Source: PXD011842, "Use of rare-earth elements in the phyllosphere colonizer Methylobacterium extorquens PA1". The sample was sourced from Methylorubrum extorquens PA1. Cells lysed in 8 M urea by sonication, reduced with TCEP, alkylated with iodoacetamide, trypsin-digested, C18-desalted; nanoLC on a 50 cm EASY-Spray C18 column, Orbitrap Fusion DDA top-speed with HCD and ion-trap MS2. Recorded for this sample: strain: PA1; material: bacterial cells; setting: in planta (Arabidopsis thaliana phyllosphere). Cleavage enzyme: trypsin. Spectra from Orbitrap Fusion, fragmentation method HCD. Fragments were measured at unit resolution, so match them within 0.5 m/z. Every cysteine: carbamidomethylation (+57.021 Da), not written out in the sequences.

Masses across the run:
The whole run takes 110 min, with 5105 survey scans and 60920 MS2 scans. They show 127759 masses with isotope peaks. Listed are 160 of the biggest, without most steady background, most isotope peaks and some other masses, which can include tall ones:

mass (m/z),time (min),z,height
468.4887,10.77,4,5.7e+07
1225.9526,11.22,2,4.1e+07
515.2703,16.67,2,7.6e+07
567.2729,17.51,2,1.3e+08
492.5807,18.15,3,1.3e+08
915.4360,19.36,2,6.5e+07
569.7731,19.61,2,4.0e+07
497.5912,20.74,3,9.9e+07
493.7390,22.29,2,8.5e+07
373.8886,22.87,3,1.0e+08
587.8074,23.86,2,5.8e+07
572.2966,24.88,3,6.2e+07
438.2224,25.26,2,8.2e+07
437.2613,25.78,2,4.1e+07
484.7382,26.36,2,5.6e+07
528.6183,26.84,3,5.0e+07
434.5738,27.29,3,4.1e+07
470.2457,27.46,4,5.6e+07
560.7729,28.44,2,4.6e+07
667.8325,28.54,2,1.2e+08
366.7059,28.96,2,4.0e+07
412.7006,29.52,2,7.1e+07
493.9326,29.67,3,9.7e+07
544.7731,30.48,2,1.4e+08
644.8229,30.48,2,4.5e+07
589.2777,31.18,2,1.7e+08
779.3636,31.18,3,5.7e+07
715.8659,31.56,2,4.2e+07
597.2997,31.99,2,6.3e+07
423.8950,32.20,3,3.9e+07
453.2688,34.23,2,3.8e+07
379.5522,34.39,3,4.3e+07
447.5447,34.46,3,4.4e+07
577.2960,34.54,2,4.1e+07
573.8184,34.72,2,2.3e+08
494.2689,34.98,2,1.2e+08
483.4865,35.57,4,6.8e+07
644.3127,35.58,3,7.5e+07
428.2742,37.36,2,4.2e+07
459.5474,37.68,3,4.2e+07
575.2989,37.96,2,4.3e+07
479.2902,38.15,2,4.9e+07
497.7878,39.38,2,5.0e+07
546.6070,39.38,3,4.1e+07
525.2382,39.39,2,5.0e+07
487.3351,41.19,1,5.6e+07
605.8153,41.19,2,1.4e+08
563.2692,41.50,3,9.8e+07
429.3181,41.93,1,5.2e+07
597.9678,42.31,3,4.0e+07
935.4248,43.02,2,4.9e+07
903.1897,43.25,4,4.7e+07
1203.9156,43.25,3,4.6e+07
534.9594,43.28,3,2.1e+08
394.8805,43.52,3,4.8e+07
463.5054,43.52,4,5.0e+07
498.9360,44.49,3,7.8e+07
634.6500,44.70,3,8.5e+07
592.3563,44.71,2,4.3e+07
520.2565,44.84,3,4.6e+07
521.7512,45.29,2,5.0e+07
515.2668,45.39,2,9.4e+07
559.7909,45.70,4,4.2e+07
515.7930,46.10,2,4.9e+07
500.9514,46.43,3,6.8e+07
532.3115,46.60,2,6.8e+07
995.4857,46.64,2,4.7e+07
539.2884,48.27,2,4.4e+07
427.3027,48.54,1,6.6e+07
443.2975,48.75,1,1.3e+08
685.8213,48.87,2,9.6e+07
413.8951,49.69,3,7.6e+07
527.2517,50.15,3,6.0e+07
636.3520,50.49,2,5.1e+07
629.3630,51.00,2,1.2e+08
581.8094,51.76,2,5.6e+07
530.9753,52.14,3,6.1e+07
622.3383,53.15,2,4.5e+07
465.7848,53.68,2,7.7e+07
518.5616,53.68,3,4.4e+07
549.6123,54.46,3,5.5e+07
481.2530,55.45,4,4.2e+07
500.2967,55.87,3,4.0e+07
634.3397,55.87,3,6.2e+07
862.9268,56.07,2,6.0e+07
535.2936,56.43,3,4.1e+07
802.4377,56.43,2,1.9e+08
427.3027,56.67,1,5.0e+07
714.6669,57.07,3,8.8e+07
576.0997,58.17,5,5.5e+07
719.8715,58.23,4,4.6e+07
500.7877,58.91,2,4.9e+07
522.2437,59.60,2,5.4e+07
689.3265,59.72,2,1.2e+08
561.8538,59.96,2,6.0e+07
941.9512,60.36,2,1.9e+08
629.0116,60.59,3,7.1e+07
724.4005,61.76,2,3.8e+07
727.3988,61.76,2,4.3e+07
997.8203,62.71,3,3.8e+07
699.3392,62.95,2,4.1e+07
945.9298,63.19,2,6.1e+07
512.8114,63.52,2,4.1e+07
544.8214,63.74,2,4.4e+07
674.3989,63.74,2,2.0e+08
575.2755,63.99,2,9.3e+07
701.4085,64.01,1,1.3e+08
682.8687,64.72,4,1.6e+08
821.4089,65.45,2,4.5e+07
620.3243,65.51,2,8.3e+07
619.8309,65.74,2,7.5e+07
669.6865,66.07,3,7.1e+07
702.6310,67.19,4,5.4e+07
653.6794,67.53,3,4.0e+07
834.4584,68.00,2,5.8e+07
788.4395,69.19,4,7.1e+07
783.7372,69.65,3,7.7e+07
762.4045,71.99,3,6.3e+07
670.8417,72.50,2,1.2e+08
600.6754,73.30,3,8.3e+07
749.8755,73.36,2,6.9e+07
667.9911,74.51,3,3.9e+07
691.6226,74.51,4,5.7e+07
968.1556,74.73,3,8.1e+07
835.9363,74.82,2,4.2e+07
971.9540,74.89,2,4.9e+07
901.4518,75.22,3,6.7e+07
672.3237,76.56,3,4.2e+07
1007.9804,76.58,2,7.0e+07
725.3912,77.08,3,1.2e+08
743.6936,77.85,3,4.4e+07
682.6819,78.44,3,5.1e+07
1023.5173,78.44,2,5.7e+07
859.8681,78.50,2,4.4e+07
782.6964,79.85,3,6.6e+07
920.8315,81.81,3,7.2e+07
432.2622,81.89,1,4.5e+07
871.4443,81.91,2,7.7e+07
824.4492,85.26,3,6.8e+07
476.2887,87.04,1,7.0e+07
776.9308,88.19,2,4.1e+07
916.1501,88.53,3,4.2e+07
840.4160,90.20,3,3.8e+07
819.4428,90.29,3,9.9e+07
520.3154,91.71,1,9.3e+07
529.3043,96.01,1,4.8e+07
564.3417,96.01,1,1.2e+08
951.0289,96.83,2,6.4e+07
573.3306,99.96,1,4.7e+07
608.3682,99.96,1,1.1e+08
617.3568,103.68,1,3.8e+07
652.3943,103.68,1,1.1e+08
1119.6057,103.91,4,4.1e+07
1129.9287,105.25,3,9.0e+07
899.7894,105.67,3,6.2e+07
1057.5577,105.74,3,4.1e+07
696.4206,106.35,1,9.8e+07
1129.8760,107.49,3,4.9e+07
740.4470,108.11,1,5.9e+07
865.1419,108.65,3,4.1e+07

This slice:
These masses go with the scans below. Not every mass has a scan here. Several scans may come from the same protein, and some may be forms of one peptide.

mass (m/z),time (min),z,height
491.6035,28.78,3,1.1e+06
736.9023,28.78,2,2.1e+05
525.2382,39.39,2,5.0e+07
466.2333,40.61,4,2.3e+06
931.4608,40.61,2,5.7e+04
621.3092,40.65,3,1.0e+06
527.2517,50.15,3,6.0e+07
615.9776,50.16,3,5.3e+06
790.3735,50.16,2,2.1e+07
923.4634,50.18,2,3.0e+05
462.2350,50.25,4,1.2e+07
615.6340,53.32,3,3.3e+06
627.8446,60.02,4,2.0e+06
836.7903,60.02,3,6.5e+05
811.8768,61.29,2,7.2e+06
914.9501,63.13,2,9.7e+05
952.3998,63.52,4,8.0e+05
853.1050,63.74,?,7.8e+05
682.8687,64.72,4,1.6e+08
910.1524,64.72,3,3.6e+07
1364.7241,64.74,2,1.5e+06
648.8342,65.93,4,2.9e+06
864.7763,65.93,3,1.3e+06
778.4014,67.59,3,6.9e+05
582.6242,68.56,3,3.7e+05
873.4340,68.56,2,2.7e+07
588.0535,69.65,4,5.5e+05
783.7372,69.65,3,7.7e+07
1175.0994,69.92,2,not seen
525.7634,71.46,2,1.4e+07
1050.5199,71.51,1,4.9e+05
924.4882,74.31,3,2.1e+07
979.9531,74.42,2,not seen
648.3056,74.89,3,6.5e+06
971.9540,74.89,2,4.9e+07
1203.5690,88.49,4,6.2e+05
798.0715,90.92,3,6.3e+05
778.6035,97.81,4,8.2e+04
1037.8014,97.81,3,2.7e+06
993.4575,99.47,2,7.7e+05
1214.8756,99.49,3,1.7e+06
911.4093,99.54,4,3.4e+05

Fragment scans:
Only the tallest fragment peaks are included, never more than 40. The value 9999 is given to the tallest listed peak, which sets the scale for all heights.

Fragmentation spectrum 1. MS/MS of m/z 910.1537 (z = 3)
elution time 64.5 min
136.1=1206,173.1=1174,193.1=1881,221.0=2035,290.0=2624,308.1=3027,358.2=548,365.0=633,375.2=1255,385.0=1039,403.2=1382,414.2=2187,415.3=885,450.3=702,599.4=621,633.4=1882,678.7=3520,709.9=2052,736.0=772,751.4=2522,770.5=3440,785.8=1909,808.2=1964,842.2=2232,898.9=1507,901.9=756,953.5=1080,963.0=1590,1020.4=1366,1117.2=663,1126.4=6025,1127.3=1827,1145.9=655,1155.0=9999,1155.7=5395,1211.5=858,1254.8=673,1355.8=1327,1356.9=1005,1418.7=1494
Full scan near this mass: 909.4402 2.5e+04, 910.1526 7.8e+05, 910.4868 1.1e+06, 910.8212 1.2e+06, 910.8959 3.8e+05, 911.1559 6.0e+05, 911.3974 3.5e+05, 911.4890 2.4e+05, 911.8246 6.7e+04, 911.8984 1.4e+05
Assigned peaks:
414.2,y4
599.4,y6
1355.8,y13
678.7,y13++
785.8,y15++
842.2,y16++
898.9,y17++
963.0,y18++
1020.4,y19++
1126.4,y21++
751.4,y21+++
1155.0,y22++
770.5,y22+++
1211.5,y23++
808.2,y23+++
221.0,b2
308.1,b3
953.5,y18-H2O++
1117.2,y21-H2O++
290.0,b3-H2O
193.1,a2
450.3,a5
403.2,b4-H2O or b8++
136.1,immonium Y
1356.9,y13 isotope
First choice: GYSIGPDDQLIVDPEKTTSLGKPIGK
Match confidence: 99%
Protein: Putative PQQ-linked dehydrogenase (TK0001_4166, A0A2N9ATZ4, Methylorubrum extorquens)

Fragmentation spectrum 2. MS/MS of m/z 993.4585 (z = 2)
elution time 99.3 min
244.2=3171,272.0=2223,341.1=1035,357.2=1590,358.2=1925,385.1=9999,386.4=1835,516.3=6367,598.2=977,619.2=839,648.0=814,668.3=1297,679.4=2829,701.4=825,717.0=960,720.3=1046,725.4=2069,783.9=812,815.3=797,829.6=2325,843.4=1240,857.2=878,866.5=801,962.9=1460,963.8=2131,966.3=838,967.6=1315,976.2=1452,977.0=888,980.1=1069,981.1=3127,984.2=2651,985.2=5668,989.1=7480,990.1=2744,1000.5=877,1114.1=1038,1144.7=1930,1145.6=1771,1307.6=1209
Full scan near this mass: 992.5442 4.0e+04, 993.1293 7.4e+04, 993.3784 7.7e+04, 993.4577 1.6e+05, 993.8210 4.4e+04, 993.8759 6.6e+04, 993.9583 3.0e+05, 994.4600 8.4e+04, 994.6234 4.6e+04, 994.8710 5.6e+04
Assigned peaks:
358.2,y3
829.6,y7
1000.5,y9
1144.7,y11
1307.6,y12
272.0,b2
385.1,b3
516.3,b4
679.4,b5
815.3,b14++
357.2,a3
244.2,y2 or a2
1145.6,y11 isotope
First choice: (+43.01)-LDLMYYGSGNPSTWNPK
Match confidence: 90%
Protein: Putative PQQ-linked dehydrogenase (TK0001_4166, A0A2N9ATZ4, Methylorubrum extorquens)

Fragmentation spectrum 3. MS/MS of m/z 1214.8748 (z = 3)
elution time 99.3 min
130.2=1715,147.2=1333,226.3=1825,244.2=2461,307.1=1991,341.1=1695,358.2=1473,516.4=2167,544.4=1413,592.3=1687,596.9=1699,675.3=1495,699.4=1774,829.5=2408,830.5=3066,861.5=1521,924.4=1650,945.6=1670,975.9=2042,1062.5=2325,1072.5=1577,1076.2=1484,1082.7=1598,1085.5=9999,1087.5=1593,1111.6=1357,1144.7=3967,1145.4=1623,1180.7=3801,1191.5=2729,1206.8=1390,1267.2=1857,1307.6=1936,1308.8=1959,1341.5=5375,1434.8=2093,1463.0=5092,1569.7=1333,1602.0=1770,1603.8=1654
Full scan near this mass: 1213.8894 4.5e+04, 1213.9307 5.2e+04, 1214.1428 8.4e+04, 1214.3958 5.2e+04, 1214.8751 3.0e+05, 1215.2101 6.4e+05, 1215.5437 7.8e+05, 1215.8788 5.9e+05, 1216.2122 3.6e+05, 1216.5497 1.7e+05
Compared with scan 2, this peptide measures about 1656.70 Da heavier. The peaks in common include scan 2's y3, y7, y11 and y12.
Assigned peaks:
147.2,y1
244.2,y2
358.2,y3
544.4,y4
829.5,y7
1144.7,y11
1307.6,y12
1267.2,y22++
130.2,y1-NH3
1341.5,b24-H2O++
1087.5,y10 or b19++
1308.8,y12 isotope
First choice: TGGGCTWGWFSYDPKLDLMYYGSGNPSTWNPK
Match confidence: 90%
Protein: Putative PQQ-linked dehydrogenase (TK0001_4166, A0A2N9ATZ4, Methylorubrum extorquens)

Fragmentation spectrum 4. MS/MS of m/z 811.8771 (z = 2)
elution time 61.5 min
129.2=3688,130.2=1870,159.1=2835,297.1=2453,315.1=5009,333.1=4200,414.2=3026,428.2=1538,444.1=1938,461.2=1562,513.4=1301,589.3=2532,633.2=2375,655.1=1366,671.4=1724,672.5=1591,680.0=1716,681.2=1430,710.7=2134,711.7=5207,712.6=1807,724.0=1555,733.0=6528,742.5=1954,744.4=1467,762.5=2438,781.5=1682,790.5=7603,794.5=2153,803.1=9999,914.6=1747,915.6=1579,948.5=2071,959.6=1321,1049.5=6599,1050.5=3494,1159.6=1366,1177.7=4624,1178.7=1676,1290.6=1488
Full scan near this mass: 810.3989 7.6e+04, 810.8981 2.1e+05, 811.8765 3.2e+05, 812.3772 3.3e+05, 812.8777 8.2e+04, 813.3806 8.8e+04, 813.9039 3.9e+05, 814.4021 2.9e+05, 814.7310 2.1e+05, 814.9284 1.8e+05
Assigned peaks:
461.2,y3
633.2,y5
762.5,y6
948.5,y7
1049.5,y8
1177.7,y9
589.3,y9++
733.0,y12++
129.2,y1-H2O
444.1,y3-NH3
744.4,y6-H2O
1159.6,y9-H2O
724.0,y12-H2O++
428.2,b4-H2O
315.1,b3-H2O or y2-H2O
333.1,b3 or y2
1290.6,y10 or b11
803.1,p-H2O++
1050.5,y8 isotope
1178.7,y9 isotope
First choice: (+43.01)-DSSLKTWEGDQWK
Match confidence: 85%
Protein: Putative PQQ-linked dehydrogenase (TK0001_4166, A0A2N9ATZ4, Methylorubrum extorquens)

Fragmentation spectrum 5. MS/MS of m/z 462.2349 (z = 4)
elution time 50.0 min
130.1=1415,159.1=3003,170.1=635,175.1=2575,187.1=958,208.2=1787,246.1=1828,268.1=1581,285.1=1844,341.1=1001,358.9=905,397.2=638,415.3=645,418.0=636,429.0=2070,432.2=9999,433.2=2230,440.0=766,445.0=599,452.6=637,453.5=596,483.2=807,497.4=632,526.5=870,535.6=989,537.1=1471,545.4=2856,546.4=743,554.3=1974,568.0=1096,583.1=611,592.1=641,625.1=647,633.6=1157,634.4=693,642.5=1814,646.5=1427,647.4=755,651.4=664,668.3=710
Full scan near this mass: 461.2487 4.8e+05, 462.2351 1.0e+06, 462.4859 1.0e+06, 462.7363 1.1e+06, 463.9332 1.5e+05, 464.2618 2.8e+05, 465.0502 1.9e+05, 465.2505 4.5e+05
Assigned peaks:
175.1,y1
246.1,y2
432.2,y3
545.4,y4
646.5,y5
285.1,b2
554.3,b5
668.3,b6
535.6,b9++
415.3,y3-NH3
268.1,b2-NH3
642.5,b11-H2O++
159.1,immonium W
433.2,y3 isotope
546.4,y4 isotope
647.4,y5 isotope
First choice: QRPGDNKWSMTIWAR
Match confidence: 99%
Protein: Putative PQQ-linked dehydrogenase (TK0001_4166, A0A2N9ATZ4, Methylorubrum extorquens)

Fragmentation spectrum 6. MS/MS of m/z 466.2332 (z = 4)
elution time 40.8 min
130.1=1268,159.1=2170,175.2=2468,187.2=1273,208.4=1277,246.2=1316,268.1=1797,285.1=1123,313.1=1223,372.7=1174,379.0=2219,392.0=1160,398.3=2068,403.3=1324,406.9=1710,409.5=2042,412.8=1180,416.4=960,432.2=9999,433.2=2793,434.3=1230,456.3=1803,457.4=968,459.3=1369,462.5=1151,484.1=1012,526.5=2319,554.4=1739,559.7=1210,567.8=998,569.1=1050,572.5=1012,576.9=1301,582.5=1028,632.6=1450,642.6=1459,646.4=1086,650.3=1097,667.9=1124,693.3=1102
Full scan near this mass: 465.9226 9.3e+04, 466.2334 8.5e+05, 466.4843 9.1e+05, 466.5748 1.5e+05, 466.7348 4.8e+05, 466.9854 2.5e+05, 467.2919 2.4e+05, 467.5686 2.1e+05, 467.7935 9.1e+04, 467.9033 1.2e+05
Relative to scan 5, this peptide measures about 15.99 Da heavier. Recurring here: scan 5's b2, b5, y1, y2, y3 and y5.
Assigned peaks:
175.2,y1
246.2,y2
432.2,y3
646.4,y5
285.1,b2
554.4,b5
268.1,b2-NH3
650.3,b6-H2O or b11-H2O++
159.1,immonium W
433.2,y3 isotope
First choice: QRPGDNKWSM(+15.99)TIWAR
Match confidence: 99%
Protein: Putative PQQ-linked dehydrogenase (TK0001_4166, A0A2N9ATZ4, Methylorubrum extorquens)

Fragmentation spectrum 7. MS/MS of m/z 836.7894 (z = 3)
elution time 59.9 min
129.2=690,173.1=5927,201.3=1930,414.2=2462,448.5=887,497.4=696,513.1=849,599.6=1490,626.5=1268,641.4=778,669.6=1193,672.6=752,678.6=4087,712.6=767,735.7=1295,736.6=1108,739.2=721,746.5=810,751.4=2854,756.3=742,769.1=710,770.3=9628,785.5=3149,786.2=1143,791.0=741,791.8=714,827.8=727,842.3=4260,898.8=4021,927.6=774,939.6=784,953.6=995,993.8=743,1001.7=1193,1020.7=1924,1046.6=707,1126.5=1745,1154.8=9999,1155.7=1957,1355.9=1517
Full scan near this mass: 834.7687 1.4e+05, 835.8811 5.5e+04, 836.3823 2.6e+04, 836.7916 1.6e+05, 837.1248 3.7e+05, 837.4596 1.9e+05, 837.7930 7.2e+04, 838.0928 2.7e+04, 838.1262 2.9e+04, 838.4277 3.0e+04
Against scan 1, the neutral mass is about 220.09 Da lighter. Shared peaks include scan 1's y13++, y15++, y16++, y17++, y21++, y21+++, y22++ and y22+++.
Assigned peaks:
712.6,y7
1001.7,y10
1355.9,y13
678.6,y13++
735.7,y14++
785.5,y15++
842.3,y16++
898.8,y17++
1126.5,y21++
751.4,y21+++
1154.8,y22++
770.3,y22+++
201.3,b2
939.6,b9
129.2,y1-H2O
669.6,y13-H2O++
953.6,y18-H2O++
173.1,a2
599.6,y6 or y17+++
First choice: SIGPDDQLIVDPEKTTSLGKPIGK
Match confidence: 90%
Protein: Putative PQQ-linked dehydrogenase (TK0001_4166, A0A2N9ATZ4, Methylorubrum extorquens)

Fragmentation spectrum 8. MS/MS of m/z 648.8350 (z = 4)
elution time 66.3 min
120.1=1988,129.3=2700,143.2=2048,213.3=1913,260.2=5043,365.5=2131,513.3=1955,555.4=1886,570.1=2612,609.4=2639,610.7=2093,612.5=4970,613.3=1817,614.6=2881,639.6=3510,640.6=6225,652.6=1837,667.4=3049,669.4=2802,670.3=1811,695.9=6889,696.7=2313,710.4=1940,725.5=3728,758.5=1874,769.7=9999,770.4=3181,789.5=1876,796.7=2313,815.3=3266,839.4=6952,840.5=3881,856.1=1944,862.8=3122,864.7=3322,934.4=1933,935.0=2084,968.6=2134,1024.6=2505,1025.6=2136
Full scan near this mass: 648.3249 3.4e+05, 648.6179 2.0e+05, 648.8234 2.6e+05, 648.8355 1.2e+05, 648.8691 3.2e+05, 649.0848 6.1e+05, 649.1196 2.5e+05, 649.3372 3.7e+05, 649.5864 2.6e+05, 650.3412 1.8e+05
Assigned peaks:
260.2,y2
609.4,y5
710.4,y6
667.4,y11++
695.9,y12++
769.7,y13++
862.8,y15++
934.4,y17++
555.4,b5
612.5,b6
725.5,b7
129.3,y1-H2O
120.1,immonium F
613.3,b6 isotope
First choice: DKVIVGISGGEFGVQCHVTAYDLK
Match confidence: 90%
Protein: Putative PQQ-linked dehydrogenase (TK0001_4166, A0A2N9ATZ4, Methylorubrum extorquens)

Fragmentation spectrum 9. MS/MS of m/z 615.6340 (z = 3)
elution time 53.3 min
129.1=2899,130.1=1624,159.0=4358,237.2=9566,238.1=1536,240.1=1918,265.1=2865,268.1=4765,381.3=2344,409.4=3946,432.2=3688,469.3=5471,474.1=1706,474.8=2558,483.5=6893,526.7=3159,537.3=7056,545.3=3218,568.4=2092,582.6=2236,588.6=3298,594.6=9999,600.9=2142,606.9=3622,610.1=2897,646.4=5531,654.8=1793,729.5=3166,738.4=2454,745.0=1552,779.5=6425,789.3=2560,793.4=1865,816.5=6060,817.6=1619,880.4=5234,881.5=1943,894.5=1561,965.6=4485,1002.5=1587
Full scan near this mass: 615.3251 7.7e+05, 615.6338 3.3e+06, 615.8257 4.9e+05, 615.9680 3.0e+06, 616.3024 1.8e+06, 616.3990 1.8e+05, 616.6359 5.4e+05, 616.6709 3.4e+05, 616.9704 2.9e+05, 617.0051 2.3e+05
Against scan 6, the neutral mass is about 17.02 Da lighter. Shared peaks include scan 6's y3 and y5. Moved by the same mass: scan 6's b2 to 268.1, b5 to 537.3.
Assigned peaks:
432.2,y3
545.3,y4
646.4,y5
793.4,y6
880.4,y7
654.8,y10++
789.3,y13++
268.1,b2
537.3,b5
779.5,b7
965.6,b8
483.5,b8++
381.3,b7-H2O++
240.1,a2
526.7,b9++ or y13+++
159.0,immonium W
881.5,y7 isotope
First choice: (-17.03)-QRPGDNKWSM(+15.99)TIWAR
Match confidence: 99%
Protein: Putative PQQ-linked dehydrogenase (TK0001_4166, A0A2N9ATZ4, Methylorubrum extorquens)

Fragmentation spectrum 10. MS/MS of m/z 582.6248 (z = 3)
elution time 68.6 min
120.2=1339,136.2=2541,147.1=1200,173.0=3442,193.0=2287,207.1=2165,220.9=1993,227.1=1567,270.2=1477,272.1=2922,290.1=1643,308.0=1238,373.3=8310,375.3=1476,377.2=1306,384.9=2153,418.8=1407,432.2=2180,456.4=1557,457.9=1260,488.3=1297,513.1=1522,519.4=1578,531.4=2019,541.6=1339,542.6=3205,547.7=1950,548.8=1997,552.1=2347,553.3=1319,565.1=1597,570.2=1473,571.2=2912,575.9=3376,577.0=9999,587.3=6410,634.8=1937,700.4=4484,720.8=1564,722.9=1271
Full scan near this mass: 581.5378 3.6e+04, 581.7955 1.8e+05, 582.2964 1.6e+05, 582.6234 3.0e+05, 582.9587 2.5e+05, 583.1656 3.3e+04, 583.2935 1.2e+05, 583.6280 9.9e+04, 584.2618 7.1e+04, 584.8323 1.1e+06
Against scan 1, the neutral mass is about 982.59 Da lighter. Recurring here: scan 1's b2 and b3. Shifted by that mass, divided by the ion's charge: scan 1's y13 to 373.3 (y3 here), y21++ to 634.8 (y11++ here).
Assigned peaks:
147.1,y1
373.3,y3
488.3,y4
587.3,y5
700.4,y6
634.8,y11++
220.9,b2
308.0,b3
290.1,b3-H2O
577.0,p-H2O+++
136.2,immonium Y
First choice: GYSIGPDDQLIVDPEK
Match confidence: 99%
Protein: Putative PQQ-linked dehydrogenase (TK0001_4166, A0A2N9ATZ4, Methylorubrum extorquens)

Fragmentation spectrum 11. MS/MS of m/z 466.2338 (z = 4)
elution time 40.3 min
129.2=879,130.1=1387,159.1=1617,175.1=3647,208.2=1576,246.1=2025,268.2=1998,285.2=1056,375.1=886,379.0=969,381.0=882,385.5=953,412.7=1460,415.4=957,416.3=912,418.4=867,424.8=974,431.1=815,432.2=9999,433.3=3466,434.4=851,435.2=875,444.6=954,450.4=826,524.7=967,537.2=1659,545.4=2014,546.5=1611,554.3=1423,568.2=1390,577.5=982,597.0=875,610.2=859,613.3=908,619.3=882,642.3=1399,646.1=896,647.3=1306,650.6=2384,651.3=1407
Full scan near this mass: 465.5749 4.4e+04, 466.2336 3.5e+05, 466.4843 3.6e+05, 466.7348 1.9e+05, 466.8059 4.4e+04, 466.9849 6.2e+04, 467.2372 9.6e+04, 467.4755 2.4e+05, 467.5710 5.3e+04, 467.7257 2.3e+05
Same precursor as scan 6 and at about the same time. Shared peaks include scan 6's b2, b5, y1, y2 and y3.
Assigned peaks:
175.1,y1
246.1,y2
432.2,y3
545.4,y4
285.2,b2
554.3,b5
268.2,b2-NH3
651.3,b6-NH3
159.1,immonium W
433.3,y3 isotope
First choice: QRPGDNKWSM(+15.99)TIWAR
Match confidence: 98%
Protein: Putative PQQ-linked dehydrogenase (TK0001_4166, A0A2N9ATZ4, Methylorubrum extorquens)

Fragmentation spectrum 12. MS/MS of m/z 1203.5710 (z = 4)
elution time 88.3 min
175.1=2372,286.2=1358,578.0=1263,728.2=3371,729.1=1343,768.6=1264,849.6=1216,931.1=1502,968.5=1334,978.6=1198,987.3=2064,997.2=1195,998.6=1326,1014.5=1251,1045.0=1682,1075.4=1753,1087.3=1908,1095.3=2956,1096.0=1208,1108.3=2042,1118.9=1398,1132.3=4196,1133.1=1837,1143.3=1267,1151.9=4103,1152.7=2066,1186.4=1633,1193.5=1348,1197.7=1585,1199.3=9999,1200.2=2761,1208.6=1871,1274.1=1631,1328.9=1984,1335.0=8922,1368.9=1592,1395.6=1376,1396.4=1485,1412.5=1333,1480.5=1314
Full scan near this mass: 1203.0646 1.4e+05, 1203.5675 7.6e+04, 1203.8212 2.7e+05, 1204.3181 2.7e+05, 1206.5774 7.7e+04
Assigned peaks:
175.1,y1
998.6,y8
578.0,y9++
728.2,y12++
1095.3,y18++
1151.9,y19++
1208.6,y20++
1274.1,y21++
849.6,y21+++
1395.6,y23++
968.5,y24+++
1480.5,y25++
286.2,b2
987.3,y16++ or y25+++
1132.3,b18++ or b28-H2O+++
First choice: WVYQMTPHDEWDFDGINEMILTDQKFDGKDRPLLTHFDR at M+2
Match confidence: 80%
Alternative assignments: WVYQMTPHDEWDFDGINEMILTDQ(+0.98)KFDGKDRPLLTHFDR at M+1 (5%)
The extra dalton could be deamidation or an isotope peak.
Protein: Putative PQQ-linked dehydrogenase (TK0001_4166, A0A2N9ATZ4, Methylorubrum extorquens)

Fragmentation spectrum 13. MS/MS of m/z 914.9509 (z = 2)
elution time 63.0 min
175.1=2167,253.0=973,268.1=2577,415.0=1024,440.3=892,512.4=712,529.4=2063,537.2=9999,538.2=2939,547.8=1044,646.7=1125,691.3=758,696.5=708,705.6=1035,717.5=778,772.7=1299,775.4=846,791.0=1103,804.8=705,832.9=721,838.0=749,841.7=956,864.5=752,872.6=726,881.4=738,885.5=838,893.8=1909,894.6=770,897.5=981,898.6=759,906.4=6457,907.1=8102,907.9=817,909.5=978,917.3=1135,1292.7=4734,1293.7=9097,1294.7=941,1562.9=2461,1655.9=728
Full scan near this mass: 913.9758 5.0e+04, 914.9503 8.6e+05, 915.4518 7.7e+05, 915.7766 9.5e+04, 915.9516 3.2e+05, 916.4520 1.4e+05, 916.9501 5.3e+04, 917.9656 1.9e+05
Compared with scan 9, the neutral mass is about 15.99 Da lighter. Shared peaks include scan 9's b2 and b5. Moved by the same mass, divided by the ion's charge: scan 9's y7 to 864.5, y10++ to 646.7.
Assigned peaks:
175.1,y1
864.5,y7
1292.7,y10
646.7,y10++
268.1,b2
537.2,b5
906.4,p-H2O++
538.2,b5 isotope
First choice: (-17.03)-QRPGDNKWSMTIWAR
Match confidence: 90%
Protein: Putative PQQ-linked dehydrogenase (TK0001_4166, A0A2N9ATZ4, Methylorubrum extorquens)

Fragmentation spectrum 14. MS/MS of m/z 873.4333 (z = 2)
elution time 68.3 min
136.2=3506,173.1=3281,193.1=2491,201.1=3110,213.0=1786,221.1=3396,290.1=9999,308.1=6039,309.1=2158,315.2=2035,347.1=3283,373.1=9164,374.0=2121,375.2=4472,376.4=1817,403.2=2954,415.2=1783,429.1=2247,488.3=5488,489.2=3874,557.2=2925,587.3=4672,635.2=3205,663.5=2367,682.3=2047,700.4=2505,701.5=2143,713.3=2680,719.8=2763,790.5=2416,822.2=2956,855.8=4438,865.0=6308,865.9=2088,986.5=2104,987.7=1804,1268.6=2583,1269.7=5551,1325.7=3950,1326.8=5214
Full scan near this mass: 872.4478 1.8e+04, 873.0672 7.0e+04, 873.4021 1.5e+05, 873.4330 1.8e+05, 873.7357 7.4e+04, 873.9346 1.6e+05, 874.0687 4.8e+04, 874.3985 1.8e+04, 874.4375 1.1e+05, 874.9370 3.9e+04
The same neutral mass as scan 10, at another charge and at about the same time. Shared peaks include scan 10's b2, b3, y3, y4, y5, y6 and y11++.
Assigned peaks:
373.1,y3
488.3,y4
587.3,y5
700.4,y6
1268.6,y11
635.2,y11++
1325.7,y12
663.5,y12++
719.8,y13++
221.1,b2
308.1,b3
682.3,y6-H2O
290.1,b3-H2O
403.2,b4-H2O
557.2,b6-H2O
193.1,a2
136.2,immonium Y
374.0,y3 isotope
First choice: GYSIGPDDQLIVDPEK
Match confidence: 99%
Protein: Putative PQQ-linked dehydrogenase (TK0001_4166, A0A2N9ATZ4, Methylorubrum extorquens)

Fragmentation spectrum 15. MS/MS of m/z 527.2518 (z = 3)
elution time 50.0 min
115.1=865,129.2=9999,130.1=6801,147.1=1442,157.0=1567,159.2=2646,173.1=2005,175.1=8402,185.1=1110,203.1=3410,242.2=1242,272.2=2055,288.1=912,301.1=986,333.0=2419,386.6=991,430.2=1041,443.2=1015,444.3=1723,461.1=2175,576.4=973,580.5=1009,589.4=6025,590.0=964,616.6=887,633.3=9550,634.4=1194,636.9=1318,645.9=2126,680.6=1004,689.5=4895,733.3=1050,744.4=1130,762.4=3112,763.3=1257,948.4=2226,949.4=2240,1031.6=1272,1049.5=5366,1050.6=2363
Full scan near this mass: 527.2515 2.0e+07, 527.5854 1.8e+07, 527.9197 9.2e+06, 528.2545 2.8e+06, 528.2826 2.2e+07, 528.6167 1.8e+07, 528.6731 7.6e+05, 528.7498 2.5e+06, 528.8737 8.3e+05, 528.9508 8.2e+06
Against scan 4, the neutral mass is about 43.01 Da lighter. Recurring here: that scan's y3, y5, y6, y7, y8, y9++ and y12++.
Assigned peaks:
147.1,y1
333.0,y2
461.1,y3
633.3,y5
762.4,y6
948.4,y7
1049.5,y8
589.4,y9++
645.9,y10++
689.5,y11++
733.3,y12++
203.1,b2
129.2,y1-H2O
443.2,y3-H2O
444.3,y3-NH3
580.5,y9-H2O++
636.9,y10-H2O++
185.1,b2-H2O
272.2,b3-H2O
175.1,a2
159.2,immonium W
634.4,y5 isotope
763.3,y6 isotope
1050.6,y8 isotope
First choice: DSSLKTWEGDQWK
Match confidence: 99%
Protein: Putative PQQ-linked dehydrogenase (TK0001_4166, A0A2N9ATZ4, Methylorubrum extorquens)

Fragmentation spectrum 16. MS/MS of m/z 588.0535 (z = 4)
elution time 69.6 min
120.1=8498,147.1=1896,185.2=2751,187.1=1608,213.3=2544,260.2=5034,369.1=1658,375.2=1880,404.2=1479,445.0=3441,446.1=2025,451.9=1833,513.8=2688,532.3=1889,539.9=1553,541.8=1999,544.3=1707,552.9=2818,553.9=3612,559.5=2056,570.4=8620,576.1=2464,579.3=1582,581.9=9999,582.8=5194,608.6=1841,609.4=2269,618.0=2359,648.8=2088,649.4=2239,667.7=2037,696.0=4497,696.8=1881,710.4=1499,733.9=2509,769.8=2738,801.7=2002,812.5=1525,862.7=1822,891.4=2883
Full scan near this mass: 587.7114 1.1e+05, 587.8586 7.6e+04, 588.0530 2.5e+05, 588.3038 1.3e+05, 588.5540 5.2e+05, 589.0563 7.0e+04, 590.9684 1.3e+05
Against scan 8, this peptide measures about 243.13 Da lighter. Shared peaks include scan 8's y2, y5, y6, y11++, y12++ and y13++.
Assigned peaks:
147.1,y1
260.2,y2
375.2,y3
609.4,y5
710.4,y6
553.9,y9++
667.7,y11++
696.0,y12++
769.8,y13++
213.3,b2
812.5,b9
185.2,a2 or b4++
120.1,immonium F
First choice: VIVGISGGEFGVQCHVTAYDLK
Match confidence: 99%
Protein: Putative PQQ-linked dehydrogenase (TK0001_4166, A0A2N9ATZ4, Methylorubrum extorquens)

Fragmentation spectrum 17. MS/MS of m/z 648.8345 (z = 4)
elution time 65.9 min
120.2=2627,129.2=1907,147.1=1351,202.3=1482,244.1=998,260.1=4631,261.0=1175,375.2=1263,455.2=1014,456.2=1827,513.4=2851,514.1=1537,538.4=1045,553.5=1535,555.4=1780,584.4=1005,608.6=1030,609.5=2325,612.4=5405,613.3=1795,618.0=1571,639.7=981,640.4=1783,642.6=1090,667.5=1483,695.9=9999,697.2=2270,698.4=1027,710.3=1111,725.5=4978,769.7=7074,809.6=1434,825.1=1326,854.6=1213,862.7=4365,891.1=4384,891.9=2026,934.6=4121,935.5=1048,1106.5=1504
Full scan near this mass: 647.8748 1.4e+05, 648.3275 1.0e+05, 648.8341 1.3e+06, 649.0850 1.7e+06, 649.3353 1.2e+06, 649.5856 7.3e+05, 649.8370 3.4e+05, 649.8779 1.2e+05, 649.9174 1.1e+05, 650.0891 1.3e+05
The same precursor as scan 8 and at about the same time. The peaks in common include that scan's y2, y5, y6, y11++, y12++, y13++, y15++ and y17++.
Assigned peaks:
147.1,y1
260.1,y2
375.2,y3
538.4,y4
609.5,y5
710.3,y6
809.6,y7
1106.5,y9
667.5,y11++
695.9,y12++
769.7,y13++
513.4,y13+++
862.7,y15++
891.1,y16++
934.6,y17++
244.1,b2
456.2,b4
555.4,b5
612.4,b6
725.5,b7
129.2,y1-H2O
825.1,y14-H2O++
584.4,a6
120.2,immonium F
613.3,b6 isotope
First choice: DKVIVGISGGEFGVQCHVTAYDLK
Match confidence: 99%
Protein: Putative PQQ-linked dehydrogenase (TK0001_4166, A0A2N9ATZ4, Methylorubrum extorquens)

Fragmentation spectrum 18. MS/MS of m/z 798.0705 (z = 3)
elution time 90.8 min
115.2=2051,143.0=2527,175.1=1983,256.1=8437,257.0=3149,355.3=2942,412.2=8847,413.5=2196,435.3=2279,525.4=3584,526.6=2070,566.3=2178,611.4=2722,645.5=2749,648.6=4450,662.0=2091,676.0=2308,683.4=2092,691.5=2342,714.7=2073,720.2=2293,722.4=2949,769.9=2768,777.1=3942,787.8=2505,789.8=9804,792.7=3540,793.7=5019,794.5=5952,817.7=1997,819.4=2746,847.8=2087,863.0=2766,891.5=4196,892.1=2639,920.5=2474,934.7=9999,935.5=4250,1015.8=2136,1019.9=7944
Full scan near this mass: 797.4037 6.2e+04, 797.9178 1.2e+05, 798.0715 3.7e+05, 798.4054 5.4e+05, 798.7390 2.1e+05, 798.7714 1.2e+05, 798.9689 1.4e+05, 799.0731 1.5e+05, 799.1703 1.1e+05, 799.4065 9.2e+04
Assigned peaks:
769.9,y13++
934.7,y17++
1019.9,y19++
143.0,b1
256.1,b2
355.3,b3
412.2,b4
525.4,b5
714.7,b14-H2O++
First choice: (+43.01)-VIVGISGGEFGVQCHVTAYDLK
Match confidence: 40%
Protein: Putative PQQ-linked dehydrogenase (TK0001_4166, A0A2N9ATZ4, Methylorubrum extorquens), if the peptide is right

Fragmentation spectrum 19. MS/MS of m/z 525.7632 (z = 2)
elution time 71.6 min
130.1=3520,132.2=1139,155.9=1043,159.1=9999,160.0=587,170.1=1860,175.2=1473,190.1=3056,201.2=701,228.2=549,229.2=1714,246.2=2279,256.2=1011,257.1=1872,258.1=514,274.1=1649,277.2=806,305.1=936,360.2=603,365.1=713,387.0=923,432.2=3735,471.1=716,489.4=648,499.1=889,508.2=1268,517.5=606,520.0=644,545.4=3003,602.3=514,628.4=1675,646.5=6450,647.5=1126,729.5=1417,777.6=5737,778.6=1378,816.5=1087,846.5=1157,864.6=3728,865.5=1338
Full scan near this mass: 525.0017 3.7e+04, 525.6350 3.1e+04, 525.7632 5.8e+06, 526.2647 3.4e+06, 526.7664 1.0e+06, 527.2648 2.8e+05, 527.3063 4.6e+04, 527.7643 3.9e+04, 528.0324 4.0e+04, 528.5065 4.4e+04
Relative to scan 5, this peptide measures about 795.40 Da lighter. Recurring here: scan 5's y1, y3, y4 and y5.
Assigned peaks:
175.2,y1
432.2,y3
545.4,y4
646.5,y5
777.6,y6
864.6,y7
274.1,b2
228.2,y2-H2O
229.2,y2-NH3
628.4,y5-H2O
846.5,y7-H2O
256.2,b2-H2O
387.0,b3-H2O
602.3,b5-NH3
246.2,y2 or a2
647.5,y5 isotope
778.6,y6 isotope
865.5,y7 isotope
First choice: WSMTIWAR
Match confidence: 99%
Protein: Putative PQQ-linked dehydrogenase (TK0001_4166, A0A2N9ATZ4, Methylorubrum extorquens)

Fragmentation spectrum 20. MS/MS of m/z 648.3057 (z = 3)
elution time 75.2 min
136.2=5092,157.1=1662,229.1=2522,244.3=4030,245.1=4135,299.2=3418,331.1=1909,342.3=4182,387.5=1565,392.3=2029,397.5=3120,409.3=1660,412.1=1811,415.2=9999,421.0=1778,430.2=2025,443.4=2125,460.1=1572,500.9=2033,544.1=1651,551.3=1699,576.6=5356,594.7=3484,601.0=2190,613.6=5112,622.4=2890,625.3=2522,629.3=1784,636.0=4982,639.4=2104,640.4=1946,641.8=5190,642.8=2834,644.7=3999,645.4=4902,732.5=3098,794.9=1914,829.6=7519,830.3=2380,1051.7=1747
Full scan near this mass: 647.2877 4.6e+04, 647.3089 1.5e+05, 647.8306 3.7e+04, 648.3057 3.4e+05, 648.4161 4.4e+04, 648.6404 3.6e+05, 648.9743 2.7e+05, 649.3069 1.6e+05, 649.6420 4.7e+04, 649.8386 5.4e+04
Against scan 2, the neutral mass is about 43.01 Da lighter. Recurring here: that scan's y7. Moved by the same mass: that scan's b2 to 229.1, b3 to 342.3.
Assigned peaks:
244.3,y2
645.4,y5
732.5,y6
829.6,y7
415.2,y7++
229.1,b2
342.3,b3
500.9,y9++ or b9++
544.1,y4 or y10++
136.2,immonium Y
First choice: LDLMYYGSGNPSTWNPK
Match confidence: 98%
Protein: Putative PQQ-linked dehydrogenase (TK0001_4166, A0A2N9ATZ4, Methylorubrum extorquens)

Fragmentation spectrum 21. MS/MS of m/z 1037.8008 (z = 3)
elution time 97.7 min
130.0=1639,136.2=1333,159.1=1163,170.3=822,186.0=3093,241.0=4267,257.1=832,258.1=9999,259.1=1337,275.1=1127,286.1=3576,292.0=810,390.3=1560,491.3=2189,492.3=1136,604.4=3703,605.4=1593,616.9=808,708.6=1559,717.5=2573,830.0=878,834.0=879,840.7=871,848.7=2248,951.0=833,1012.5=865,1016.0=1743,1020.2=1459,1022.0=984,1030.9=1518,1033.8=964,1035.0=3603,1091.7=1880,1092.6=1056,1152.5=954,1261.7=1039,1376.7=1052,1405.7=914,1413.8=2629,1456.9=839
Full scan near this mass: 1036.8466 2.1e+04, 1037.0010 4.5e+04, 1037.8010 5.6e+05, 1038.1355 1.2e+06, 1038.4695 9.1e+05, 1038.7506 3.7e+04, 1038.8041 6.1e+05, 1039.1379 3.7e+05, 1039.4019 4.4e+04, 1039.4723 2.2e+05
Assigned peaks:
275.1,y2
390.3,y3
491.3,y4
604.4,y5
717.5,y6
848.7,y7
1091.7,y9
1261.7,y11
1376.7,y12
1035.0,y17++
1152.5,y19++
1413.8,y23++
286.1,b2
708.6,b5
257.1,y2-H2O
258.1,a2
136.2,immonium Y
159.1,immonium W
605.4,y5 isotope
1092.6,y9 isotope
First choice: WVYQMTPHDEWDFDGINEMILTDQK
Match confidence: 99%
Protein: Putative PQQ-linked dehydrogenase (TK0001_4166, A0A2N9ATZ4, Methylorubrum extorquens)

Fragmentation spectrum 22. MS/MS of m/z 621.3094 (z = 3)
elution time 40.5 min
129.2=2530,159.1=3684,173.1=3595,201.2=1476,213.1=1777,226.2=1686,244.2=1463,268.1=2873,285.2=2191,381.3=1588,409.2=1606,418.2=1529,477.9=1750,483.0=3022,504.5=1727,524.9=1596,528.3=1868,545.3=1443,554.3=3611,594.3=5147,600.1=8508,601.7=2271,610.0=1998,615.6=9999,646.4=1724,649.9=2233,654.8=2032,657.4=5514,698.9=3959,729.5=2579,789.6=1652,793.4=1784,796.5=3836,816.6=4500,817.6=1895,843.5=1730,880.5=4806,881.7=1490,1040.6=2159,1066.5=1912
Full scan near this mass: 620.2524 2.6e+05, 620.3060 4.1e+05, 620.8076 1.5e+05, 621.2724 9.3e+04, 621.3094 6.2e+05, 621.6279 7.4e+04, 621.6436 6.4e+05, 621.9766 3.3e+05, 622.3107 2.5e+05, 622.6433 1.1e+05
The same neutral mass as scan 11, in a different charge state and at about the same time. The peaks in common include scan 11's b2, b5 and y4.
Assigned peaks:
545.3,y4
646.4,y5
793.4,y6
880.5,y7
1066.5,y8
654.8,y10++
789.6,y13++
285.2,b2
554.3,b5
796.5,b7
477.9,b12+++
528.3,y4-NH3
524.9,y8-H2O++
483.0,b8-H2O++
615.6,p-H2O+++
159.1,immonium W
881.7,y7 isotope
First choice: QRPGDNKWSM(+15.99)TIWAR
Match confidence: 99%
Protein: Putative PQQ-linked dehydrogenase (TK0001_4166, A0A2N9ATZ4, Methylorubrum extorquens)

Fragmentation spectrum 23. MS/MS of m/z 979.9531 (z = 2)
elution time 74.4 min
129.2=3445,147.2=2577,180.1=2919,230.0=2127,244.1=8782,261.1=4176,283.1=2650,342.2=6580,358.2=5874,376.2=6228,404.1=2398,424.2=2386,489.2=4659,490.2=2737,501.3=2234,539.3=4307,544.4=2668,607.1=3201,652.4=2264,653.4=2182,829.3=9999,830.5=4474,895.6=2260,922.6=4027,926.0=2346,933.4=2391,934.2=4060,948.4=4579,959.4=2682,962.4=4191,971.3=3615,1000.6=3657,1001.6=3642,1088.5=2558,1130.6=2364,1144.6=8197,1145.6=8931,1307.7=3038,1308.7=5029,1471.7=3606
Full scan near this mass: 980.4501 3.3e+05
Against scan 20, the neutral mass is about 16.00 Da heavier. The peaks in common include that scan's b3, y2 and y7.
Assigned peaks:
147.2,y1
244.1,y2
358.2,y3
544.4,y4
829.3,y7
1000.6,y9
1144.6,y11
1307.7,y12
342.2,b3
489.2,b4
652.4,b5
959.4,b8
1130.6,b10
129.2,y1-H2O
971.3,p-H2O++
830.5,y7 isotope
First choice: LDLM(+15.99)YYGSGNPSTWNPK
Match confidence: 99%
Protein: Putative PQQ-linked dehydrogenase (TK0001_4166, A0A2N9ATZ4, Methylorubrum extorquens)

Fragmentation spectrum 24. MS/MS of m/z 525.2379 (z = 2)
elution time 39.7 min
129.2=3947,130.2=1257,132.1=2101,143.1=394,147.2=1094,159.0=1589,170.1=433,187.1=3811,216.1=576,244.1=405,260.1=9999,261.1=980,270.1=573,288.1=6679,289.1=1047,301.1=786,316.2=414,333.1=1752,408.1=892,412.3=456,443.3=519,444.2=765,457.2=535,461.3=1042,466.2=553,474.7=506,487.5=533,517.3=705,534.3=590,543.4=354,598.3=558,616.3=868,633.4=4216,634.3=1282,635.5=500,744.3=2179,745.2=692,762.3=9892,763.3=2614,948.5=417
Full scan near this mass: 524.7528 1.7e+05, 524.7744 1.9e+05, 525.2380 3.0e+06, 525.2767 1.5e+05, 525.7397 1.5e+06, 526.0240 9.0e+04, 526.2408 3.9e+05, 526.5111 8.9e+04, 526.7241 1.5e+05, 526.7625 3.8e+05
Compared with scan 15, this peptide measures about 530.27 Da lighter. Shared peaks include scan 15's y1, y2, y3, y5, y6 and y7.
Assigned peaks:
147.2,y1
333.1,y2
461.3,y3
633.4,y5
762.3,y6
948.5,y7
474.7,y7++
288.1,b2
129.2,y1-H2O
316.2,y2-NH3
443.3,y3-H2O
444.2,y3-NH3
616.3,y5-NH3
744.3,y6-H2O
270.1,b2-H2O
260.1,a2
159.0,immonium W
634.3,y5 isotope
745.2,y6-H2O isotope
763.3,y6 isotope
First choice: TWEGDQWK
Match confidence: 99%
Protein: Putative PQQ-linked dehydrogenase (TK0001_4166, A0A2N9ATZ4, Methylorubrum extorquens)

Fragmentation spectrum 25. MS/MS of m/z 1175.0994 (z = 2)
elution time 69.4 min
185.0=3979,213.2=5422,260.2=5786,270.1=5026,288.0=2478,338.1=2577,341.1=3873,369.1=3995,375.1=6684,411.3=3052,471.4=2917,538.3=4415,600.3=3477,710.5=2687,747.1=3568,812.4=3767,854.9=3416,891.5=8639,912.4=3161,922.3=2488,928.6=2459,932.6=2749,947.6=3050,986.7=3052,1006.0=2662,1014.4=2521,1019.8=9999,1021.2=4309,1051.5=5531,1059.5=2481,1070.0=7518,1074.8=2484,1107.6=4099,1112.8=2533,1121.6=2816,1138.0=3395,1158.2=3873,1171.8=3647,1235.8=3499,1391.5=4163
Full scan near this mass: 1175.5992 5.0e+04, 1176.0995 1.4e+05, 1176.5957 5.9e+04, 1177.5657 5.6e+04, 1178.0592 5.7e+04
Same neutral mass as scan 16, in a different charge state and at about the same time. Shared peaks include that scan's b2, b9, y2, y3 and y6.
Assigned peaks:
260.2,y2
375.1,y3
538.3,y4
710.5,y6
1019.8,y19++
213.2,b2
369.1,b4
812.4,b9
928.6,y8-H2O
185.0,a2
First choice: VIVGISGGEFGVQCHVTAYDLK
Match confidence: 90%
Protein: Putative PQQ-linked dehydrogenase (TK0001_4166, A0A2N9ATZ4, Methylorubrum extorquens)

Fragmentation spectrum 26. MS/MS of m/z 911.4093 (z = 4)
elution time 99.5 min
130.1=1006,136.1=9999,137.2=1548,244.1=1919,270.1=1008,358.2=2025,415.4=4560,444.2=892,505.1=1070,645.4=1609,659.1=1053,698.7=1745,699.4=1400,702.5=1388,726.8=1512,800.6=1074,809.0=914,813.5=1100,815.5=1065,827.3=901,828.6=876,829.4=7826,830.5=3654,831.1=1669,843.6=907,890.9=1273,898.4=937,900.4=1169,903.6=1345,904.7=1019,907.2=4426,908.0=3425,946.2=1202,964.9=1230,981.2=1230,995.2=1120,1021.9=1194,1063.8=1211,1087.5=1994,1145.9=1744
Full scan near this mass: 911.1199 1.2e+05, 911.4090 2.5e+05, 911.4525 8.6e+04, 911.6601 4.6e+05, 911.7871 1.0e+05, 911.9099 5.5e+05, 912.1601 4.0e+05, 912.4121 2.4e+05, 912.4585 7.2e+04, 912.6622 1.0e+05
Same neutral mass as scan 3, in a different charge state and at about the same time. Recurring here: scan 3's y2, y3 and y7.
Assigned peaks:
244.1,y2
358.2,y3
645.4,y5
829.4,y7
415.4,y7++
1087.5,y10
964.9,b17++
1021.9,b18++
130.1,y1-NH3
898.4,b16-H2O++
136.1,immonium Y
830.5,y7 isotope
First choice: TGGGCTWGWFSYDPKLDLMYYGSGNPSTWNPK
Match confidence: 90%
Protein: Putative PQQ-linked dehydrogenase (TK0001_4166, A0A2N9ATZ4, Methylorubrum extorquens)

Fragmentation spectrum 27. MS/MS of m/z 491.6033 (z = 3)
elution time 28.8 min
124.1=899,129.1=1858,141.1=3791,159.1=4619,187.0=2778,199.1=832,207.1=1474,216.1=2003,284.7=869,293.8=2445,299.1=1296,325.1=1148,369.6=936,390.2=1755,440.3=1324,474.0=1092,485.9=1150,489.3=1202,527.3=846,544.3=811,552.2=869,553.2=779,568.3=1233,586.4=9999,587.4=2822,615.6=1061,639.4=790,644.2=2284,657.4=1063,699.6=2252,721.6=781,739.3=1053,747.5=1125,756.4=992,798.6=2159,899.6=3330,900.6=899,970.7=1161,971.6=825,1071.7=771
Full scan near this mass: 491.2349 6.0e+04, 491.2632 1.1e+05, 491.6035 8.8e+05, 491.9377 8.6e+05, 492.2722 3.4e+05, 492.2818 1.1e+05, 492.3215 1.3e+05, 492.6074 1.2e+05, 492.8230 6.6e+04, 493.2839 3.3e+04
Assigned peaks:
390.2,y3
489.3,y4
586.4,y5
293.8,y5++
798.6,y7
899.6,y8
970.7,y9
1071.7,y10
644.2,y12++
187.0,b2
129.1,y1-H2O
568.3,y5-H2O
657.4,b7-H2O
756.4,b8-H2O
159.1,a2
699.6,y6 or y13-H2O++
587.4,y5 isotope
900.6,y8 isotope
971.6,y9 isotope
First choice: GETNTATVLPVKDK
Match confidence: 99%
Protein: Putative PQQ-linked dehydrogenase (TK0001_4166, A0A2N9ATZ4, Methylorubrum extorquens)

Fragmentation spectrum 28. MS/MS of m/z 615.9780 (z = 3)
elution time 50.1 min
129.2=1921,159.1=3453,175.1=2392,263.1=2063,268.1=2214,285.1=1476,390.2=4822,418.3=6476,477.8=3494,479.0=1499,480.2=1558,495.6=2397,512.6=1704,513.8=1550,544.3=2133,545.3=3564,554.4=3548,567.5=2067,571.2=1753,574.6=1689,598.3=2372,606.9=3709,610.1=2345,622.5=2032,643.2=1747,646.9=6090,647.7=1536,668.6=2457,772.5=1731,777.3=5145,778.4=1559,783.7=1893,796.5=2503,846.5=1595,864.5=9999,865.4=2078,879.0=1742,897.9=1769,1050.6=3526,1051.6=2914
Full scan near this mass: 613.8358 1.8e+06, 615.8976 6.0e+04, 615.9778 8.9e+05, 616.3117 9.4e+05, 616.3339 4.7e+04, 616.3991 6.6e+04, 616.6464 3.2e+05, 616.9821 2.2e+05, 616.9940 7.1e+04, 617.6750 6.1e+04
Same neutral mass as scan 5, in a different charge state and at about the same time. Shared peaks include scan 5's b2, b5, y1 and y4.
Assigned peaks:
175.1,y1
545.3,y4
777.3,y6
864.5,y7
1050.6,y8
646.9,y10++
285.1,b2
554.4,b5
796.5,b7
846.5,y7-H2O
772.5,y13-H2O++
610.1,p-H2O+++
159.1,immonium W
778.4,y6 isotope
865.4,y7 isotope
1051.6,y8 isotope
First choice: QRPGDNKWSMTIWAR
Match confidence: 99%
Protein: Putative PQQ-linked dehydrogenase (TK0001_4166, A0A2N9ATZ4, Methylorubrum extorquens)

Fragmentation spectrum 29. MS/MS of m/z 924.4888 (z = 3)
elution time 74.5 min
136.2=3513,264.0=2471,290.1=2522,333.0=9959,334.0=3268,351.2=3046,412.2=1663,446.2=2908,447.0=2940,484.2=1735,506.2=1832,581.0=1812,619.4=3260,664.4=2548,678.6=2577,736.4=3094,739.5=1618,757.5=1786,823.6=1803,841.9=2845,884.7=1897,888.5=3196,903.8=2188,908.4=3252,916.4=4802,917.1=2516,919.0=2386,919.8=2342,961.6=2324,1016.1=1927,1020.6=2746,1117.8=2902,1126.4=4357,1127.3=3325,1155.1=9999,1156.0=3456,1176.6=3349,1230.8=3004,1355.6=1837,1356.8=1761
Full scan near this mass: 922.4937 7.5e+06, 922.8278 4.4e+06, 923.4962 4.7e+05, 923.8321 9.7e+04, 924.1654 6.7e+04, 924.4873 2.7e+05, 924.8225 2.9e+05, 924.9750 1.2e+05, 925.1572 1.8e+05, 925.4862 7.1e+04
Assigned peaks:
1355.6,y13
678.6,y13++
841.9,y16++
1126.4,y21++
1155.1,y22++
264.0,b2
351.2,b3
757.5,b14++
333.0,b3-H2O
446.2,b4-H2O
136.2,immonium Y
First choice: (+43.01)-GYSIGPDDQLIVDPEKTTSLGKPIGK
Match confidence: 35%
Protein: Putative PQQ-linked dehydrogenase (TK0001_4166, A0A2N9ATZ4, Methylorubrum extorquens), if the peptide is right

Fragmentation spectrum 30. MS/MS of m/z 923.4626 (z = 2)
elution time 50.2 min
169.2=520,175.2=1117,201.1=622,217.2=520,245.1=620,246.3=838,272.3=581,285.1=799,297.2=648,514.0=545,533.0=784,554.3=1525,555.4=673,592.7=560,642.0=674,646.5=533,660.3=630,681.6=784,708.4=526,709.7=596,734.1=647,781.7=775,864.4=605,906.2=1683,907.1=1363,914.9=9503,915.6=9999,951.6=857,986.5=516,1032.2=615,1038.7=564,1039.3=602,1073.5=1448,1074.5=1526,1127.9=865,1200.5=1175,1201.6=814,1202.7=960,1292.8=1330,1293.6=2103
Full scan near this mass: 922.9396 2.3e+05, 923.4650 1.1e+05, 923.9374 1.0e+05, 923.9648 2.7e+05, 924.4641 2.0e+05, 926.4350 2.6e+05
Same neutral mass as scan 5, at another charge and at about the same time. The peaks in common include scan 5's b2, b5, y1, y2 and y5.
Assigned peaks:
175.2,y1
246.3,y2
646.5,y5
864.4,y7
1292.8,y10
781.7,y13++
285.1,b2
554.3,b5
1200.5,b10
914.9,p-H2O++
555.4,b5 isotope
1201.6,b10 isotope
First choice: QRPGDNKWSMTIWAR
Match confidence: 90%
Protein: Putative PQQ-linked dehydrogenase (TK0001_4166, A0A2N9ATZ4, Methylorubrum extorquens)

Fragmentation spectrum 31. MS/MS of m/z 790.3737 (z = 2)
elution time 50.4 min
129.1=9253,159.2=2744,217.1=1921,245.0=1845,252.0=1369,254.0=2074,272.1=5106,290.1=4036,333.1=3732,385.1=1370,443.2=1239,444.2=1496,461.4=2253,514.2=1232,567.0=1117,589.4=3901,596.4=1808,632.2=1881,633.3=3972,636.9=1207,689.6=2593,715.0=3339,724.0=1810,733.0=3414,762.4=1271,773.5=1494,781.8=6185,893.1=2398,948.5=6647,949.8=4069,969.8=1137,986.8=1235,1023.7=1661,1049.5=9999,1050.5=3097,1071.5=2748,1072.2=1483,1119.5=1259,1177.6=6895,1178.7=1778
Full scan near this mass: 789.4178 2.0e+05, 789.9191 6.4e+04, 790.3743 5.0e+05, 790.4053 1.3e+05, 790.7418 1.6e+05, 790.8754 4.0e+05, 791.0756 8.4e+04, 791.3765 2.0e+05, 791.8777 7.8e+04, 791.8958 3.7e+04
The same neutral mass as scan 15, at another charge and at about the same time. Shared peaks include that scan's y3, y5, y6, y7, y8, y9++, y11++ and y12++.
Assigned peaks:
333.1,y2
461.4,y3
633.3,y5
762.4,y6
948.5,y7
1049.5,y8
1177.6,y9
589.4,y9++
689.6,y11++
733.0,y12++
290.1,b3
632.2,b6
1119.5,b10
129.1,y1-H2O
443.2,y3-H2O
444.2,y3-NH3
636.9,y10-H2O++
724.0,y12-H2O++
272.1,b3-H2O
385.1,b4-H2O
514.2,b5-NH3
781.8,p-H2O++
159.2,immonium W
1050.5,y8 isotope
1178.7,y9 isotope
First choice: DSSLKTWEGDQWK
Match confidence: 99%
Protein: Putative PQQ-linked dehydrogenase (TK0001_4166, A0A2N9ATZ4, Methylorubrum extorquens)

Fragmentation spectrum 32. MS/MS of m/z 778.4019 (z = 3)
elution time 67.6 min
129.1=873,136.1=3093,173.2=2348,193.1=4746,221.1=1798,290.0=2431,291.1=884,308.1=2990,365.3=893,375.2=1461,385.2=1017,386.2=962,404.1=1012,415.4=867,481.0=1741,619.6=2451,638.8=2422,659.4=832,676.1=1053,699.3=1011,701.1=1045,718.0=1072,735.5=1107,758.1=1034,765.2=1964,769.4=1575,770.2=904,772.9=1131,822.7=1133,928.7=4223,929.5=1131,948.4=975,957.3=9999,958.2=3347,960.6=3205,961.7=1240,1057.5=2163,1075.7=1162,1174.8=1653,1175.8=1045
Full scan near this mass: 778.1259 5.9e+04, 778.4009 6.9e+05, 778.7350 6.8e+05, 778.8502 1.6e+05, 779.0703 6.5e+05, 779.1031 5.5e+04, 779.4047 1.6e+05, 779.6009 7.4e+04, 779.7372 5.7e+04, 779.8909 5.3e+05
Against scan 1, the neutral mass is about 395.26 Da lighter. Shared peaks include that scan's b2 and b3. Shifted by that mass, divided by the ion's charge: scan 1's y13 to 960.6 (y9 here), y13++ to 481.0 (y9++ here), y17++ to 701.1 (y13++ here), y18++ to 765.2 (y14++ here), y19++ to 822.7 (y15++ here).
Assigned peaks:
960.6,y9
481.0,y9++
1075.7,y10
1174.8,y11
701.1,y13++
765.2,y14++
822.7,y15++
928.7,y17++
619.6,y17+++
957.3,y18++
638.8,y18+++
676.1,y19+++
221.1,b2
308.1,b3
129.1,y1-H2O
193.1,a2
1057.5,y10-H2O or y20++
136.1,immonium Y
961.7,y9 isotope
1175.8,y11 isotope
First choice: GYSIGPDDQLIVDPEKTTSLGK
Match confidence: 99%
Protein: Putative PQQ-linked dehydrogenase (TK0001_4166, A0A2N9ATZ4, Methylorubrum extorquens)

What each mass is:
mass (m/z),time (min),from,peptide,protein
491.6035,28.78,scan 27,GETNTATVLPVKDK,Putative PQQ-linked dehydrogenase (A0A2N9ATZ4)
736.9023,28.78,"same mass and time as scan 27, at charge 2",GETNTATVLPVKDK,Putative PQQ-linked dehydrogenase (A0A2N9ATZ4)
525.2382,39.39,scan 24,TWEGDQWK,Putative PQQ-linked dehydrogenase (A0A2N9ATZ4)
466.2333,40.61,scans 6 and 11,QRPGDNKWSM(+15.99)TIWAR,Putative PQQ-linked dehydrogenase (A0A2N9ATZ4)
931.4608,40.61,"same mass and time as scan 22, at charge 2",QRPGDNKWSM(+15.99)TIWAR,Putative PQQ-linked dehydrogenase (A0A2N9ATZ4)
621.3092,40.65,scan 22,QRPGDNKWSM(+15.99)TIWAR,Putative PQQ-linked dehydrogenase (A0A2N9ATZ4)
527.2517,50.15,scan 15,DSSLKTWEGDQWK,Putative PQQ-linked dehydrogenase (A0A2N9ATZ4)
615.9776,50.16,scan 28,QRPGDNKWSMTIWAR,Putative PQQ-linked dehydrogenase (A0A2N9ATZ4)
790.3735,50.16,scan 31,DSSLKTWEGDQWK,Putative PQQ-linked dehydrogenase (A0A2N9ATZ4)
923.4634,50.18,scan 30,QRPGDNKWSMTIWAR,Putative PQQ-linked dehydrogenase (A0A2N9ATZ4)
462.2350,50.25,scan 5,QRPGDNKWSMTIWAR,Putative PQQ-linked dehydrogenase (A0A2N9ATZ4)
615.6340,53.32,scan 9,(-17.03)-QRPGDNKWSM(+15.99)TIWAR,Putative PQQ-linked dehydrogenase (A0A2N9ATZ4)
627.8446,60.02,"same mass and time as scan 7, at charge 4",SIGPDDQLIVDPEKTTSLGKPIGK,Putative PQQ-linked dehydrogenase (A0A2N9ATZ4)
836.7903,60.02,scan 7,SIGPDDQLIVDPEKTTSLGKPIGK,Putative PQQ-linked dehydrogenase (A0A2N9ATZ4)
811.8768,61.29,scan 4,(+43.01)-DSSLKTWEGDQWK,Putative PQQ-linked dehydrogenase (A0A2N9ATZ4)
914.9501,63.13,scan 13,(-17.03)-QRPGDNKWSMTIWAR,Putative PQQ-linked dehydrogenase (A0A2N9ATZ4)
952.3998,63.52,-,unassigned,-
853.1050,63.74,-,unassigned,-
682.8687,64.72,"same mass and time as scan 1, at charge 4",GYSIGPDDQLIVDPEKTTSLGKPIGK,Putative PQQ-linked dehydrogenase (A0A2N9ATZ4)
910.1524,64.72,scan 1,GYSIGPDDQLIVDPEKTTSLGKPIGK,Putative PQQ-linked dehydrogenase (A0A2N9ATZ4)
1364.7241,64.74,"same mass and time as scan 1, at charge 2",GYSIGPDDQLIVDPEKTTSLGKPIGK,Putative PQQ-linked dehydrogenase (A0A2N9ATZ4)
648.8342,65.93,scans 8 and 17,DKVIVGISGGEFGVQCHVTAYDLK,Putative PQQ-linked dehydrogenase (A0A2N9ATZ4)
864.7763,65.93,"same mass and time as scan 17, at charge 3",DKVIVGISGGEFGVQCHVTAYDLK,Putative PQQ-linked dehydrogenase (A0A2N9ATZ4)
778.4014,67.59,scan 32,GYSIGPDDQLIVDPEKTTSLGK,Putative PQQ-linked dehydrogenase (A0A2N9ATZ4)
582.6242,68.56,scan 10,GYSIGPDDQLIVDPEK,Putative PQQ-linked dehydrogenase (A0A2N9ATZ4)
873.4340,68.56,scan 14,GYSIGPDDQLIVDPEK,Putative PQQ-linked dehydrogenase (A0A2N9ATZ4)
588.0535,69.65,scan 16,VIVGISGGEFGVQCHVTAYDLK,Putative PQQ-linked dehydrogenase (A0A2N9ATZ4)
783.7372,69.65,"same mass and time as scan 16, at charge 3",VIVGISGGEFGVQCHVTAYDLK,Putative PQQ-linked dehydrogenase (A0A2N9ATZ4)
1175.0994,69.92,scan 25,VIVGISGGEFGVQCHVTAYDLK,Putative PQQ-linked dehydrogenase (A0A2N9ATZ4)
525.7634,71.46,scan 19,WSMTIWAR,Putative PQQ-linked dehydrogenase (A0A2N9ATZ4)
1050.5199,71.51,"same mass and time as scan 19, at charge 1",WSMTIWAR,Putative PQQ-linked dehydrogenase (A0A2N9ATZ4)
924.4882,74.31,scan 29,(+43.01)-GYSIGPDDQLIVDPEKTTSLGKPIGK (only a guess),"Putative PQQ-linked dehydrogenase (A0A2N9ATZ4), if the peptide is right"
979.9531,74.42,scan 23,LDLM(+15.99)YYGSGNPSTWNPK,Putative PQQ-linked dehydrogenase (A0A2N9ATZ4)
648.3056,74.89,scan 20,LDLMYYGSGNPSTWNPK,Putative PQQ-linked dehydrogenase (A0A2N9ATZ4)
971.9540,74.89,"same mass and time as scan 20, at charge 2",LDLMYYGSGNPSTWNPK,Putative PQQ-linked dehydrogenase (A0A2N9ATZ4)
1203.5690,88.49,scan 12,WVYQMTPHDEWDFDGINEMILTDQKFDGKDRPLLTHFDR at M+2 (uncertain),Putative PQQ-linked dehydrogenase (A0A2N9ATZ4)
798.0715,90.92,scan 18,(+43.01)-VIVGISGGEFGVQCHVTAYDLK (only a guess),"Putative PQQ-linked dehydrogenase (A0A2N9ATZ4), if the peptide is right"
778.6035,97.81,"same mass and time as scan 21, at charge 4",WVYQMTPHDEWDFDGINEMILTDQK,Putative PQQ-linked dehydrogenase (A0A2N9ATZ4)
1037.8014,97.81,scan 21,WVYQMTPHDEWDFDGINEMILTDQK,Putative PQQ-linked dehydrogenase (A0A2N9ATZ4)
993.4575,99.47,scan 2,(+43.01)-LDLMYYGSGNPSTWNPK,Putative PQQ-linked dehydrogenase (A0A2N9ATZ4)
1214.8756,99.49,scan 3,TGGGCTWGWFSYDPKLDLMYYGSGNPSTWNPK,Putative PQQ-linked dehydrogenase (A0A2N9ATZ4)
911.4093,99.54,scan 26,TGGGCTWGWFSYDPKLDLMYYGSGNPSTWNPK,Putative PQQ-linked dehydrogenase (A0A2N9ATZ4)

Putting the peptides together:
- Scans 1, 2, 3, 4, 5, 6, 7, 8, 9, 10, 11, 12, 13, 14, 15, 16, 17, 19, 20, 21, 22, 23, 24, 25, 26, 27, 28, 30, 31 and 32: 15 peptides of Putative PQQ-linked dehydrogenase (TK0001_4166, A0A2N9ATZ4, Methylorubrum extorquens). These scans cover residues 175-210, 218-303 and 312-350 of its 606 residues. Scans 18 and 29 may belong here too.